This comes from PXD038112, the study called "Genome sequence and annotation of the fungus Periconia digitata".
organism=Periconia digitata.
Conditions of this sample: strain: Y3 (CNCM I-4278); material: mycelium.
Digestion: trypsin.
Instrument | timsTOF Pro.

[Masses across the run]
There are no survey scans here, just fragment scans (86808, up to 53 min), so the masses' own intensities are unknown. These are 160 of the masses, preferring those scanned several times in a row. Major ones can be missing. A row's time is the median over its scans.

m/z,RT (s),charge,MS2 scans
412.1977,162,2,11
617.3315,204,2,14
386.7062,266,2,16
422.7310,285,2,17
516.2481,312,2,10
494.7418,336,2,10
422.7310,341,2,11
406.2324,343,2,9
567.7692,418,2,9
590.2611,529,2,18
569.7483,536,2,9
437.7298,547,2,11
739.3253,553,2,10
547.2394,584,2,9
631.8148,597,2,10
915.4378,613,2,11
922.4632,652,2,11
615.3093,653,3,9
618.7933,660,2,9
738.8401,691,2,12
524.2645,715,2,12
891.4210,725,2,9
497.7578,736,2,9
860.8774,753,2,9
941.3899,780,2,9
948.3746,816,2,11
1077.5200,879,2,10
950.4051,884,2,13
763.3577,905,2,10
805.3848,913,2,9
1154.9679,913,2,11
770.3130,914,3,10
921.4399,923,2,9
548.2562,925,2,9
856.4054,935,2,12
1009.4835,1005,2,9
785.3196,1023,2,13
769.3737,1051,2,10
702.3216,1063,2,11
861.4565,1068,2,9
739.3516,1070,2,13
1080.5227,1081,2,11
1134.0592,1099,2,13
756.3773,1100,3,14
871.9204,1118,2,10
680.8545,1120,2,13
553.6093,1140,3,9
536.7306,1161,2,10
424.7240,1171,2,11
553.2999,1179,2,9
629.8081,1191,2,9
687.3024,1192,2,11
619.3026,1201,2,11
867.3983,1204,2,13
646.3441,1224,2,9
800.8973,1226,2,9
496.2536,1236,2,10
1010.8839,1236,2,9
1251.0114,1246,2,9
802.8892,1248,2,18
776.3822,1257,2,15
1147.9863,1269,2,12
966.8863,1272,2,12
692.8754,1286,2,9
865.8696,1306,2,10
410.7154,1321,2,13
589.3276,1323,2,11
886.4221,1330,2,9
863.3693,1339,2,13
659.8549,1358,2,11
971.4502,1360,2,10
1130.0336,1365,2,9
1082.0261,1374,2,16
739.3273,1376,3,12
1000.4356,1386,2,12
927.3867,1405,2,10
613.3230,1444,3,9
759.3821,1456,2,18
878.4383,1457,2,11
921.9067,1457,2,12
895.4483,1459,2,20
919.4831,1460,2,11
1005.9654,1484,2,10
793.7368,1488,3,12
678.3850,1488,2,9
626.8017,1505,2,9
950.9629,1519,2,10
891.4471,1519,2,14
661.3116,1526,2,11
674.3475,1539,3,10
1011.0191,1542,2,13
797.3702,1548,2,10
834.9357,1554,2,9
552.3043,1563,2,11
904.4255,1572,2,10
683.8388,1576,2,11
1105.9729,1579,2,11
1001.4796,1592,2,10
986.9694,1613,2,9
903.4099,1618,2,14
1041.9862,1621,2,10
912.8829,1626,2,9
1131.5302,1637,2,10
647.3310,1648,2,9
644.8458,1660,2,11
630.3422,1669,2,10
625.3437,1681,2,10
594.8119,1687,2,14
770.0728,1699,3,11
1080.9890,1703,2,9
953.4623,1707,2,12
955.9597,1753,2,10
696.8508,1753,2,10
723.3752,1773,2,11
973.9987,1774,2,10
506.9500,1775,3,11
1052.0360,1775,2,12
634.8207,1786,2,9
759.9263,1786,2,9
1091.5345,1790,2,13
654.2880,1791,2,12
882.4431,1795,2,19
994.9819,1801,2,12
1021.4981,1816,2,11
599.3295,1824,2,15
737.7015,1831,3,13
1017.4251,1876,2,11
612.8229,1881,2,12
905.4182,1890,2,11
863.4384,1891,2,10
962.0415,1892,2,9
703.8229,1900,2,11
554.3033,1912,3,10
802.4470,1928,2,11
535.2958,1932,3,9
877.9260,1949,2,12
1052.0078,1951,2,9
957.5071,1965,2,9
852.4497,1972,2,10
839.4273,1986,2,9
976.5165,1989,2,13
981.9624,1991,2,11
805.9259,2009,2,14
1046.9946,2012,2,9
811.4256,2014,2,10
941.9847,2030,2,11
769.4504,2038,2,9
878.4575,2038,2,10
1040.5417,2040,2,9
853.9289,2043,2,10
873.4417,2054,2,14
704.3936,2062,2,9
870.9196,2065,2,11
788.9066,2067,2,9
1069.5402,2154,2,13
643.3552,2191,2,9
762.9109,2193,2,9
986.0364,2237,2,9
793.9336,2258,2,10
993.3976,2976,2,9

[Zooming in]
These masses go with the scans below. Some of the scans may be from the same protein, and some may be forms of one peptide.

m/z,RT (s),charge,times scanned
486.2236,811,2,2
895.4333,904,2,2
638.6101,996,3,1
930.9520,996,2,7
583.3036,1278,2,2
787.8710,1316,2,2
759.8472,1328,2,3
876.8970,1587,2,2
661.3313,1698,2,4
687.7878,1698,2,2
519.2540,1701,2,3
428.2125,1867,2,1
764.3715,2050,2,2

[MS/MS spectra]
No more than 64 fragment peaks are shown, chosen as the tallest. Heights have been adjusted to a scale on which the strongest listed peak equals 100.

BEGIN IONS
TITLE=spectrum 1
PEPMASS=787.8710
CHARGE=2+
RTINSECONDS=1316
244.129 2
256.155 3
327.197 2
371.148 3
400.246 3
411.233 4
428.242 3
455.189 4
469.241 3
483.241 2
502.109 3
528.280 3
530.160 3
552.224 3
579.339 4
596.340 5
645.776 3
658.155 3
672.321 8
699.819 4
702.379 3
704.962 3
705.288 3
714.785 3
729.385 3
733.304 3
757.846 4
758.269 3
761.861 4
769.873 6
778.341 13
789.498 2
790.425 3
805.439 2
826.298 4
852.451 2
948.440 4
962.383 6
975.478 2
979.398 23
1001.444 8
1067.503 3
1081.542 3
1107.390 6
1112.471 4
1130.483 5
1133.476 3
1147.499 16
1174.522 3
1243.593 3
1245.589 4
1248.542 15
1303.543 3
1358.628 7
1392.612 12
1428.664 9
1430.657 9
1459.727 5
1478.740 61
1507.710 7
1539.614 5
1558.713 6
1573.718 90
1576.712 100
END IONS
Leading candidate: ALAATPAPTGDGGYNAQ, probability 0.75
Source protein: 1,3-beta-glucanosyltransferase (PDIGIT_LOCUS5878, A0A9W4UDD3), if the peptide is right
Identified fragments:
327.197 → b4
428.242 → b5
596.340 → b7
962.383 → y10-NH3
979.398 → y10
1130.483 → y12-NH3
1147.499 → y12
1243.593 → b14
1248.542 → y13
1428.664 → b16

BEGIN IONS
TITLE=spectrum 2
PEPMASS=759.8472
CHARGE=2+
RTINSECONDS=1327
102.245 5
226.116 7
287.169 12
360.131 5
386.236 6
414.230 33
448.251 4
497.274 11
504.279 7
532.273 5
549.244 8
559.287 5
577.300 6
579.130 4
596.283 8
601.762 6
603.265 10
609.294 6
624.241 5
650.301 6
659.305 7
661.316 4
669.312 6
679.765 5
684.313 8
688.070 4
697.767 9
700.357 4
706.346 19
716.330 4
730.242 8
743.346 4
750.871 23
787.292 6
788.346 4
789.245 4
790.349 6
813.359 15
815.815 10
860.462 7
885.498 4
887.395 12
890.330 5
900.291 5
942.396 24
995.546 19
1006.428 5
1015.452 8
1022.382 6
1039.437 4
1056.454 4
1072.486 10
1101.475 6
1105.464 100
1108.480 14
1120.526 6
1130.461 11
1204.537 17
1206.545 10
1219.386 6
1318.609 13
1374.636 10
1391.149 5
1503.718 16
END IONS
Leading candidate: SGGLVYEYTEEGSK, probability 0.99
Source protein: 1,3-beta-glucanosyltransferase (PDIGIT_LOCUS5878, A0A9W4UDD3)
Identified fragments:
386.236 → a5
414.230 → b5
549.244 → y5
559.287 → b6-H2O
577.300 → b6
650.301 → y6
659.305 → y11++
706.346 → b7
716.330 → y13++
813.359 → y7
942.396 → y8
1105.464 → y9
1204.537 → y10
1374.636 → y12

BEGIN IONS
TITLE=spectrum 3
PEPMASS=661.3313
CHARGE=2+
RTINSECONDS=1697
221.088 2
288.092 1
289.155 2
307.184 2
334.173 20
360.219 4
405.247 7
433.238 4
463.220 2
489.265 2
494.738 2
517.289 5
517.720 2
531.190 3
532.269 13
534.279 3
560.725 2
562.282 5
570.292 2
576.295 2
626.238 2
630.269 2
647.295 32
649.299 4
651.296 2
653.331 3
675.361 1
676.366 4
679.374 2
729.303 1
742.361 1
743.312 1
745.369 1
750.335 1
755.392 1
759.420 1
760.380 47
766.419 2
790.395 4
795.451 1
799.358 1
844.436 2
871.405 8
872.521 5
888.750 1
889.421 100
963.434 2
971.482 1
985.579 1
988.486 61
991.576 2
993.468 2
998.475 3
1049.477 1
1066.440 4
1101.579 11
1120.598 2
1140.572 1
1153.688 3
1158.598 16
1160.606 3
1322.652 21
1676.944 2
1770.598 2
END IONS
Leading candidate: YGLVELDGDNVK, probability 0.99
Source protein: 1,3-beta-glucanosyltransferase (PDIGIT_LOCUS5878, A0A9W4UDD3)
Identified fragments:
221.088 → b2
334.173 → b3
360.219 → y3
405.247 → a4
433.238 → b4
494.738 → y9++
532.269 → y5
562.282 → b5
630.269 → y6-NH3
647.295 → y6
675.361 → b6
742.361 → y7-H2O
760.380 → y7
790.395 → b7
871.405 → y8-H2O
889.421 → y8
971.482 → y9-NH3
988.486 → y9
1101.579 → y10
1140.572 → y11-H2O
1158.598 → y11

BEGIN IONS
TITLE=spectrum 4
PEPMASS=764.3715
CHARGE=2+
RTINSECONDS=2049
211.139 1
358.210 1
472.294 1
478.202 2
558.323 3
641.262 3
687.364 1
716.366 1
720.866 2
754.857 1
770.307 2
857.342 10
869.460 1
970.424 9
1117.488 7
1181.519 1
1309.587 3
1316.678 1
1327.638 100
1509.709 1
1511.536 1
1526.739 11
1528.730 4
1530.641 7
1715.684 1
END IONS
Leading candidate: SIPLFLSEYGC(cam)NK, probability 0.99
Source protein: 1,3-beta-glucanosyltransferase (PDIGIT_LOCUS5878, A0A9W4UDD3)
Identified fragments:
358.210 → int PLF
478.202 → y4
558.323 → b5
641.262 → y5
687.364 → int PLFLSE
720.866 → y12++
770.307 → y6
857.342 → y7
869.460 → b8-H2O
970.424 → y8
1117.488 → y9
1309.587 → y11-H2O
1327.638 → y11

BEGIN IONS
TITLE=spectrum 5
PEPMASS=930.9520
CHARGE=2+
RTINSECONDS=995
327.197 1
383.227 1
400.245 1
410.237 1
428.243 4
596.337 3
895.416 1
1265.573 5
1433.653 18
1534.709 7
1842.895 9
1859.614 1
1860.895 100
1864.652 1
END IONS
Leading candidate: ALAATPAPTGDGGYNAQGTK, probability 0.60
Source protein: 1,3-beta-glucanosyltransferase (PDIGIT_LOCUS5878, A0A9W4UDD3), if the peptide is right
Identified fragments:
327.197 → b4
410.237 → b5-H2O
428.243 → b5
596.337 → b7
895.416 → y9
1265.573 → y13
1433.653 → y15
1534.709 → y16
1860.895 → prec

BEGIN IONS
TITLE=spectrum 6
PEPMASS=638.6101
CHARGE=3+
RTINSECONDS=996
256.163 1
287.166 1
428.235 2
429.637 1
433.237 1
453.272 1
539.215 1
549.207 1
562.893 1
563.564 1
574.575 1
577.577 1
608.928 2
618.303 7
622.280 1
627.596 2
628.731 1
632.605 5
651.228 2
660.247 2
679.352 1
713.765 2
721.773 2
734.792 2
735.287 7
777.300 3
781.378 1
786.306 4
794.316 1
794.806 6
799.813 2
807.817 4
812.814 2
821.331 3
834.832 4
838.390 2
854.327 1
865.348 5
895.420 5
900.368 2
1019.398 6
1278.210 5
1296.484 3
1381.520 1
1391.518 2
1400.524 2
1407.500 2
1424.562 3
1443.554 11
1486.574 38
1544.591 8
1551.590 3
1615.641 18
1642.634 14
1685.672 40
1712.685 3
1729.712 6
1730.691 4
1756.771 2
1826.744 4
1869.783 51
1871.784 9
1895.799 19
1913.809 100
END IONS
Leading candidate: ALAATPAPTGDGGYNAQGTK and an iron(III) ion in place of three protons (+52.911 Da), position not fixed by the fragments, probability 0.40
Source protein: 1,3-beta-glucanosyltransferase (PDIGIT_LOCUS5878, A0A9W4UDD3), if the peptide is right
Identified fragments:
256.163 → b3
287.166 → y3-H2O
433.237 → y4
632.605 → prec-H2O+++
651.228 → y13-NH3++
734.792 → y15-H2O++
735.287 → y15-NH3++
781.378 → y7
794.316 → y16++
821.331 → y17-NH3++
838.390 → y8
865.348 → y18++
895.420 → y9
1019.398 → b11
1296.484 → b14
1486.574 → y15
1712.685 → y18-NH3
1729.712 → y18
1913.809 → prec

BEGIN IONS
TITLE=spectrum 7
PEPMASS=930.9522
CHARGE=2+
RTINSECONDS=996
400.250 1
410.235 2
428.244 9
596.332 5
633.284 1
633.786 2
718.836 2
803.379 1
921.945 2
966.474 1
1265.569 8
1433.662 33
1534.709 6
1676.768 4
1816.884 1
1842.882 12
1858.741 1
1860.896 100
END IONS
Leading candidate: ALAATPAPTGDGGYNAQGTK, probability 0.90
Source protein: 1,3-beta-glucanosyltransferase (PDIGIT_LOCUS5878, A0A9W4UDD3)
Identified fragments:
400.250 → a5
410.235 → b5-H2O
428.244 → b5
596.332 → b7
633.284 → y13++
803.379 → y17++
921.945 → prec-H2O++
966.474 → b11
1265.569 → y13
1433.662 → y15
1534.709 → y16
1676.768 → y18
1860.896 → prec

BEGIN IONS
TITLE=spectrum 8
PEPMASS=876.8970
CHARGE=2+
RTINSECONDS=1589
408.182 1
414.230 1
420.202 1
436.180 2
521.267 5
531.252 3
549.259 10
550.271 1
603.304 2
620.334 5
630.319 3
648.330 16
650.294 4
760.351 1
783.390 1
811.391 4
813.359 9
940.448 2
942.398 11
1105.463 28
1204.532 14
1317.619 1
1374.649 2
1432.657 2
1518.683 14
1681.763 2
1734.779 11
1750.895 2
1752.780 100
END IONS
Relative to scan 2, the neutral mass is about 234.10 Da heavier. Shared peaks include scan 2's y6, y7, y8, y9 and y12. Shifted by that mass: that scan's b5 to 648.330 (b7 here), b6 to 811.391 (b8 here), b7 to 940.448 (b9 here).
Leading candidate: AYSGGLVYEYTEEGSK, probability 0.99
Source protein: 1,3-beta-glucanosyltransferase (PDIGIT_LOCUS5878, A0A9W4UDD3)
Identified fragments:
408.182 → a5
420.202 → y4
436.180 → b5
521.267 → a6
531.252 → b6-H2O
549.259 → b6
620.334 → a7
630.319 → b7-H2O
648.330 → b7
650.294 → y6
811.391 → b8
813.359 → y7
940.448 → b9
942.398 → y8
1105.463 → y9
1204.532 → b11
1317.619 → y11
1374.649 → y12
1518.683 → y14
1681.763 → y15
1752.780 → prec

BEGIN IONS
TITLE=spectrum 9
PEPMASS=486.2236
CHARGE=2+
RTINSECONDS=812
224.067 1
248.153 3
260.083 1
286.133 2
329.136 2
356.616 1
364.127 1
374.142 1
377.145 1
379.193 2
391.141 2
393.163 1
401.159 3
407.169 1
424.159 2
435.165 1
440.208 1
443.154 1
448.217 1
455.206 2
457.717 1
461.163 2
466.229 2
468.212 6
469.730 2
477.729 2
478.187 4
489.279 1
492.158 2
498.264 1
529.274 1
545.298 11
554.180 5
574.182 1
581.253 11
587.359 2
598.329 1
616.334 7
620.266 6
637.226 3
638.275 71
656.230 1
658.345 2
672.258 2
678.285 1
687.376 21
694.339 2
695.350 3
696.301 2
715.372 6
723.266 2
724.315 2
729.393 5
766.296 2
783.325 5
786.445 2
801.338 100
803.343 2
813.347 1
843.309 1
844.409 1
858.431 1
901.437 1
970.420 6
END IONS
Leading candidate: GLYGDSMTK, probability 0.99
Source protein: 1,3-beta-glucanosyltransferase (PDIGIT_LOCUS5878, A0A9W4UDD3)
Identified fragments:
260.083 → int GDS
379.193 → y3
448.217 → y4-H2O
457.717 → y8++
466.229 → y4
581.253 → y5
620.266 → y6-H2O
638.275 → y6
783.325 → y7-H2O
801.338 → y7

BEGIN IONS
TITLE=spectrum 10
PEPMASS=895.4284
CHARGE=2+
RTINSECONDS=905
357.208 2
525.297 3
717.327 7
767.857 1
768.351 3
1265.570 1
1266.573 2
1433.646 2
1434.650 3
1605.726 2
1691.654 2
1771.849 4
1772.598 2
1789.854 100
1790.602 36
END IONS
Against scan 7, this peptide measures about 71.05 Da lighter. Shared peaks include scan 7's y13 and y15. Shifted by that mass, divided by the ion's charge: that scan's b7 to 525.297 (b6 here), y17++ to 767.857 (y16++ here), y18 to 1605.726 (y17 here).
Leading candidate: LAATPAPTGDGGYNAQGTK, probability 0.60
Source protein: 1,3-beta-glucanosyltransferase (PDIGIT_LOCUS5878, A0A9W4UDD3), if the peptide is right
Identified fragments:
357.208 → b4
525.297 → b6
717.327 → y15++
767.857 → y16++
1265.570 → y13
1433.646 → y15
1434.650 → y15 M+1
1605.726 → y17
1789.854 → prec

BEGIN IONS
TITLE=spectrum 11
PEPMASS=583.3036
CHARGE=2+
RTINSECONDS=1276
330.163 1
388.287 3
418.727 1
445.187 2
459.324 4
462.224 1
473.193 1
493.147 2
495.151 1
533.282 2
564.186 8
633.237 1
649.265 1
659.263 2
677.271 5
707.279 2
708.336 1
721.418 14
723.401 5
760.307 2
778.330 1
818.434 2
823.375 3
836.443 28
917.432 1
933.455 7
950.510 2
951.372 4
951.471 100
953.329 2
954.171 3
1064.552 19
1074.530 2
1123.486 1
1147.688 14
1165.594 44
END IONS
Leading candidate: TLDDFDALKK, probability 0.99
Source protein: 1,3-beta-glucanosyltransferase (PDIGIT_LOCUS5878, A0A9W4UDD3)
Identified fragments:
330.163 → b3
388.287 → y3
418.727 → y7++
445.187 → b4
459.324 → y4
707.279 → b6
721.418 → y6
760.307 → b7-H2O
818.434 → y7-H2O
836.443 → y7
933.455 → y8-H2O
951.471 → y8
1064.552 → y9
1165.594 → prec

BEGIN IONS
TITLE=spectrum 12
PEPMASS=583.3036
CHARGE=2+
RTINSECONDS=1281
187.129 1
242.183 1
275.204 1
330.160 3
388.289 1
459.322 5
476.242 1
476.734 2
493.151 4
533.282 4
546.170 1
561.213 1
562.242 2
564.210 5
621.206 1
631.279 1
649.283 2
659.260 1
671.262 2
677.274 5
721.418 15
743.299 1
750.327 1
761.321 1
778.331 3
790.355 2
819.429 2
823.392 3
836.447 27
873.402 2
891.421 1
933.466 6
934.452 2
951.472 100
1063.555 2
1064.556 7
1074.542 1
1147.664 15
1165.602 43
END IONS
The same precursor as scan 11 and at about the same time. The peaks in common include scan 11's b3, y3, y4, y6, y7, y8 and y9.
Leading candidate: TLDDFDALKK, probability 0.99
Source protein: 1,3-beta-glucanosyltransferase (PDIGIT_LOCUS5878, A0A9W4UDD3)
Identified fragments:
242.183 → int LK
275.204 → y2
330.160 → b3
388.289 → y3
459.322 → y4
476.242 → y8++
493.151 → int DDFD
721.418 → y6
750.327 → a7
778.331 → b7
819.429 → y7-NH3
836.447 → y7
873.402 → b8-H2O
891.421 → b8
933.466 → y8-H2O
934.452 → y8-NH3
951.472 → y8
1064.556 → y9
1165.602 → prec

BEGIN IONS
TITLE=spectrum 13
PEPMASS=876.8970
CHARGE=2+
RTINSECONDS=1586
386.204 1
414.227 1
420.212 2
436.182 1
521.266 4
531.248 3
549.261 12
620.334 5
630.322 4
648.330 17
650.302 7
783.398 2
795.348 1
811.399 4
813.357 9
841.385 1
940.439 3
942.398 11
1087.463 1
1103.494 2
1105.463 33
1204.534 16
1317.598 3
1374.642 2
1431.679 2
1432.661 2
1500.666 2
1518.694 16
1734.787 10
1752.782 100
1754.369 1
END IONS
Same precursor as scan 8 and at about the same time. Shared peaks include scan 8's y4, y6, y7, y8, y9, y11, y12 and y14.
Leading candidate: AYSGGLVYEYTEEGSK, probability 0.99
Source protein: 1,3-beta-glucanosyltransferase (PDIGIT_LOCUS5878, A0A9W4UDD3)
Identified fragments:
420.212 → y4
436.182 → b5
531.248 → b6-H2O
549.261 → b6
630.322 → b7-H2O
648.330 → b7
650.302 → y6
783.398 → a8
795.348 → y7-H2O
811.399 → b8
813.357 → y7
841.385 → y15++
940.439 → b9
942.398 → y8
1087.463 → y9-H2O
1103.494 → b10
1105.463 → y9
1204.534 → b11
1317.598 → y11
1374.642 → y12
1431.679 → y13
1500.666 → y14-H2O
1518.694 → y14
1752.782 → prec

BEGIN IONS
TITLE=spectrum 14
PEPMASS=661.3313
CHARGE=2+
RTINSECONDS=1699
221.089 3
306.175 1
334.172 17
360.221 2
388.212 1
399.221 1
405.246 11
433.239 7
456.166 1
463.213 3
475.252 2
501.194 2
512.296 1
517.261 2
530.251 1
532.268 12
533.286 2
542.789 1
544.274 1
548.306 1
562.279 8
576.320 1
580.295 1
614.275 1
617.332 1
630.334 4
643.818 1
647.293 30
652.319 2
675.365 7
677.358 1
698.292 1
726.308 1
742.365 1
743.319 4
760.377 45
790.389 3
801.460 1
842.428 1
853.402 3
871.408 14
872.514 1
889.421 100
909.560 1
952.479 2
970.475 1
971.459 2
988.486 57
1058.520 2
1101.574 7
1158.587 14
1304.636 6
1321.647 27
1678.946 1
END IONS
Same precursor as scan 3 and at about the same time. Shared peaks include that scan's y3, y5, y6, y7, y8, y9, y10 and y11.
Leading candidate: YGLVELDGDNVK, probability 0.99
Source protein: 1,3-beta-glucanosyltransferase (PDIGIT_LOCUS5878, A0A9W4UDD3)
Identified fragments:
221.089 → b2
306.175 → a3
334.172 → b3
360.221 → y3
399.221 → int GLVE
405.246 → a4
433.239 → b4
475.252 → y4
532.268 → y5
544.274 → b5-H2O
562.279 → b5
647.293 → y6
652.319 → prec-H2O++
675.365 → b6
742.365 → y7-H2O
760.377 → y7
790.389 → b7
871.408 → y8-H2O
889.421 → y8
970.475 → y9-H2O
971.459 → y9-NH3
988.486 → y9
1101.574 → y10
1158.587 → y11
1321.647 → prec

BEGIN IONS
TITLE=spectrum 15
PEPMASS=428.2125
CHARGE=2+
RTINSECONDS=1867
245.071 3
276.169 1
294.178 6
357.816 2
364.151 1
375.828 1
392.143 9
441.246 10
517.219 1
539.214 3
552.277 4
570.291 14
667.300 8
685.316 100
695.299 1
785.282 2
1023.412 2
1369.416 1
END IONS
Leading candidate: GLDEFFK, probability 0.99
Source protein: 1,3-beta-glucanosyltransferase (PDIGIT_LOCUS5878, A0A9W4UDD3)
Identified fragments:
276.169 → y2-H2O
294.178 → y2
392.143 → int DEF
441.246 → y3
539.214 → int DEFF
552.277 → y4-H2O
570.291 → y4
667.300 → y5-H2O
685.316 → y5

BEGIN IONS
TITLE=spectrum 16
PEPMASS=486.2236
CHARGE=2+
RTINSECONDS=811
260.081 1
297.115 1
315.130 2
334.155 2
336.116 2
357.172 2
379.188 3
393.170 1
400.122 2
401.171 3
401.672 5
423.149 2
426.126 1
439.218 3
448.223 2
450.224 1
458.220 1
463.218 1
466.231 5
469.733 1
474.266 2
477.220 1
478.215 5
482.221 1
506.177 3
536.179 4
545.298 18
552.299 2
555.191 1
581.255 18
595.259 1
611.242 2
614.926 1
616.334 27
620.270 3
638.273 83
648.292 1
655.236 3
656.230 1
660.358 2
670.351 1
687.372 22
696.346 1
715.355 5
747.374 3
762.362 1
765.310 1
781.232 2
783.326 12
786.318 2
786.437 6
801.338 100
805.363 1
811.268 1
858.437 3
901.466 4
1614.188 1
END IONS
Same precursor as scan 9 and at about the same time. Recurring here: scan 9's y4, y5, y6 and y7.
Leading candidate: GLYGDSMTK, probability 0.99
Source protein: 1,3-beta-glucanosyltransferase (PDIGIT_LOCUS5878, A0A9W4UDD3)
Identified fragments:
336.116 → int YGD
401.171 → y7++
423.149 → int YGDS
448.223 → y4-H2O
466.231 → y4
477.220 → prec-H2O++
581.255 → y5
620.270 → y6-H2O
638.273 → y6
783.326 → y7-H2O
801.338 → y7

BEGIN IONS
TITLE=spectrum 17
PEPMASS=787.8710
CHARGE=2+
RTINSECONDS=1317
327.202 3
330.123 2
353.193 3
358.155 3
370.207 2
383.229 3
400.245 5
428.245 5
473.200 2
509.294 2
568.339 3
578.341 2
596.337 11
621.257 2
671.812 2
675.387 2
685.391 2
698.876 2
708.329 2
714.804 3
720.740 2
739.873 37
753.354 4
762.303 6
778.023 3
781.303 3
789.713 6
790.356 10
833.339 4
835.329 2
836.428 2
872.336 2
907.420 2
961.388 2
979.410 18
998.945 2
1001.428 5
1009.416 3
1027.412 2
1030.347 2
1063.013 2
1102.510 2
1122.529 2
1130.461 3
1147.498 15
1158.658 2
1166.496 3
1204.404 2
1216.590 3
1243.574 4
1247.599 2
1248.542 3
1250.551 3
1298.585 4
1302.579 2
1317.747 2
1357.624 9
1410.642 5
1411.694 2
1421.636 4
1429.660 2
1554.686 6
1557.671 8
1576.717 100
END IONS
Relative to scan 7, this peptide measures about 286.16 Da lighter. Shared peaks include scan 7's b5 and b7. Moved by the same mass: scan 7's y13 to 979.410 (y10 here), y15 to 1147.498 (y12 here), y16 to 1248.542 (y13 here).
Leading candidate: ALAATPAPTGDGGYNAQ, probability 0.90
Source protein: 1,3-beta-glucanosyltransferase (PDIGIT_LOCUS5878, A0A9W4UDD3)
Identified fragments:
327.202 → b4
428.245 → b5
568.339 → a7
578.341 → b7-H2O
596.337 → b7
675.387 → b8-H2O
781.303 → y8
961.388 → y10-H2O
979.410 → y10
1130.461 → y12-NH3
1147.498 → y12
1243.574 → b14
1248.542 → y13
1302.579 → y14-NH3
1357.624 → b15
1410.642 → b16-H2O

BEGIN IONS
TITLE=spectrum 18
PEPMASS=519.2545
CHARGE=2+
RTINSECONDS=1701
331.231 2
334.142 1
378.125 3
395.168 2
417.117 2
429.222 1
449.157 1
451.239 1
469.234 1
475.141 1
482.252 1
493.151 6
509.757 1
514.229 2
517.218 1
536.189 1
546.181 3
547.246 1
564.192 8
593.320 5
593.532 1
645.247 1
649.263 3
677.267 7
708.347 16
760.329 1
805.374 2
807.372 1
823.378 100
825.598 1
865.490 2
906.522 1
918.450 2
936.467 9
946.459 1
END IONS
Compared with scan 11, the neutral mass is about 128.10 Da lighter. Moved by the same mass: that scan's y4 to 331.231 (y3 here), y6 to 593.320 (y5 here), y7 to 708.347 (y6 here), y8 to 823.378 (y7 here), y9 to 936.467 (y8 here).
Leading candidate: TLDDFDALK, probability 0.99
Source protein: 1,3-beta-glucanosyltransferase (PDIGIT_LOCUS5878, A0A9W4UDD3)
Identified fragments:
331.231 → y3
378.125 → int DDF
429.222 → y4-NH3
493.151 → int DDFD
593.320 → y5
708.347 → y6
805.374 → y7-H2O
823.378 → y7
918.450 → y8-H2O
936.467 → y8

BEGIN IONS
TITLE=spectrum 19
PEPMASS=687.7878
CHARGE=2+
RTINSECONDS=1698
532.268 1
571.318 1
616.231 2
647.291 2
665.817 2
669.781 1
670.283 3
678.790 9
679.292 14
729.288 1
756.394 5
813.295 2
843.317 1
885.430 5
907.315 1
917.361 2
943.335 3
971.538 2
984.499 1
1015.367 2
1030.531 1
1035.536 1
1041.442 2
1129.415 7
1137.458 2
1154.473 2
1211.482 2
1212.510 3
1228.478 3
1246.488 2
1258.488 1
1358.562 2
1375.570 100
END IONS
Leading candidate: YGLVELDGDNVK and an iron(III) ion in place of three protons (+52.911 Da), position not fixed by the fragments, probability 0.40
Source protein: 1,3-beta-glucanosyltransferase (PDIGIT_LOCUS5878, A0A9W4UDD3), if the peptide is right
Identified fragments:
532.268 → y5
647.291 → y6
678.790 → prec-H2O++
679.292 → prec-NH3++
843.317 → b7
1015.367 → b9
1129.415 → b10
1137.458 → y10-NH3
1154.473 → y10
1228.478 → b11

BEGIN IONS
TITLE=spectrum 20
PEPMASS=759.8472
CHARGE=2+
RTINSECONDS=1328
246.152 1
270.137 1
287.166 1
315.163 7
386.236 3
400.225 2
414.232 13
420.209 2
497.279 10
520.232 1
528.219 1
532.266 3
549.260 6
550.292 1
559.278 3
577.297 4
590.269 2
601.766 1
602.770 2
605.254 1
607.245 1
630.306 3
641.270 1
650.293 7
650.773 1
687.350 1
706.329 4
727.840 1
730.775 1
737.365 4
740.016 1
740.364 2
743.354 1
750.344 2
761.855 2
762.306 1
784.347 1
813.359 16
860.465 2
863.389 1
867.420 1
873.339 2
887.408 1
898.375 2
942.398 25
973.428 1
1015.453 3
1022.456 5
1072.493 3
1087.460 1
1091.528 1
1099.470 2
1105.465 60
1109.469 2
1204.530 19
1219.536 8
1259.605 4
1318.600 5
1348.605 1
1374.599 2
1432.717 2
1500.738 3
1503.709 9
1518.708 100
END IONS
The same precursor as scan 2 and at about the same time. Shared peaks include scan 2's b5, b6, b7, y6, y7, y8, y9 and y10.
Leading candidate: SGGLVYEYTEEGSK, probability 0.99
Source protein: 1,3-beta-glucanosyltransferase (PDIGIT_LOCUS5878, A0A9W4UDD3)
Identified fragments:
315.163 → b4
386.236 → a5
414.232 → b5
420.209 → y4
559.278 → b6-H2O
577.297 → b6
602.770 → y10++
650.293 → y6
706.329 → b7
813.359 → y7
942.398 → y8
1087.460 → y9-H2O
1105.465 → y9
1204.530 → y10

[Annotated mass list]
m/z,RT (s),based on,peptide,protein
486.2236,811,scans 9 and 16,GLYGDSMTK,"1,3-beta-glucanosyltransferase (A0A9W4UDD3)"
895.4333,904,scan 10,LAATPAPTGDGGYNAQGTK (uncertain),"1,3-beta-glucanosyltransferase (A0A9W4UDD3), if the peptide is right"
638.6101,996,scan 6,ALAATPAPTGDGGYNAQGTK with an iron(III) ion in place of three protons (+52.911 Da); the site is not settled (only a guess),"1,3-beta-glucanosyltransferase (A0A9W4UDD3), if the peptide is right"
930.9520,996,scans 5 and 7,ALAATPAPTGDGGYNAQGTK,"1,3-beta-glucanosyltransferase (A0A9W4UDD3)"
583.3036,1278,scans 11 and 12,TLDDFDALKK,"1,3-beta-glucanosyltransferase (A0A9W4UDD3)"
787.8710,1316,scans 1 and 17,ALAATPAPTGDGGYNAQ,"1,3-beta-glucanosyltransferase (A0A9W4UDD3)"
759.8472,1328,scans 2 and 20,SGGLVYEYTEEGSK,"1,3-beta-glucanosyltransferase (A0A9W4UDD3)"
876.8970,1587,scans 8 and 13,AYSGGLVYEYTEEGSK,"1,3-beta-glucanosyltransferase (A0A9W4UDD3)"
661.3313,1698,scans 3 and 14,YGLVELDGDNVK,"1,3-beta-glucanosyltransferase (A0A9W4UDD3)"
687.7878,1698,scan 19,"YGLVELDGDNVK plus an iron(III) ion in place of three protons (+52.911 Da), site not determined (only a guess)","1,3-beta-glucanosyltransferase (A0A9W4UDD3), if the peptide is right"
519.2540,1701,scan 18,TLDDFDALK,"1,3-beta-glucanosyltransferase (A0A9W4UDD3)"
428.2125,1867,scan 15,GLDEFFK,"1,3-beta-glucanosyltransferase (A0A9W4UDD3)"
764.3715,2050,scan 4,SIPLFLSEYGC(cam)NK,"1,3-beta-glucanosyltransferase (A0A9W4UDD3)"

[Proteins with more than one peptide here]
- Scans 2, 3, 4, 7, 8, 9, 11, 12, 13, 14, 15, 16, 17, 18 and 20: 10 peptides of 1,3-beta-glucanosyltransferase (PDIGIT_LOCUS5878, A0A9W4UDD3). These scans cover residues 255-267, 277-343 and 368-374 of its 458 residues. Scans 1, 5, 6, 10 and 19 may belong here too.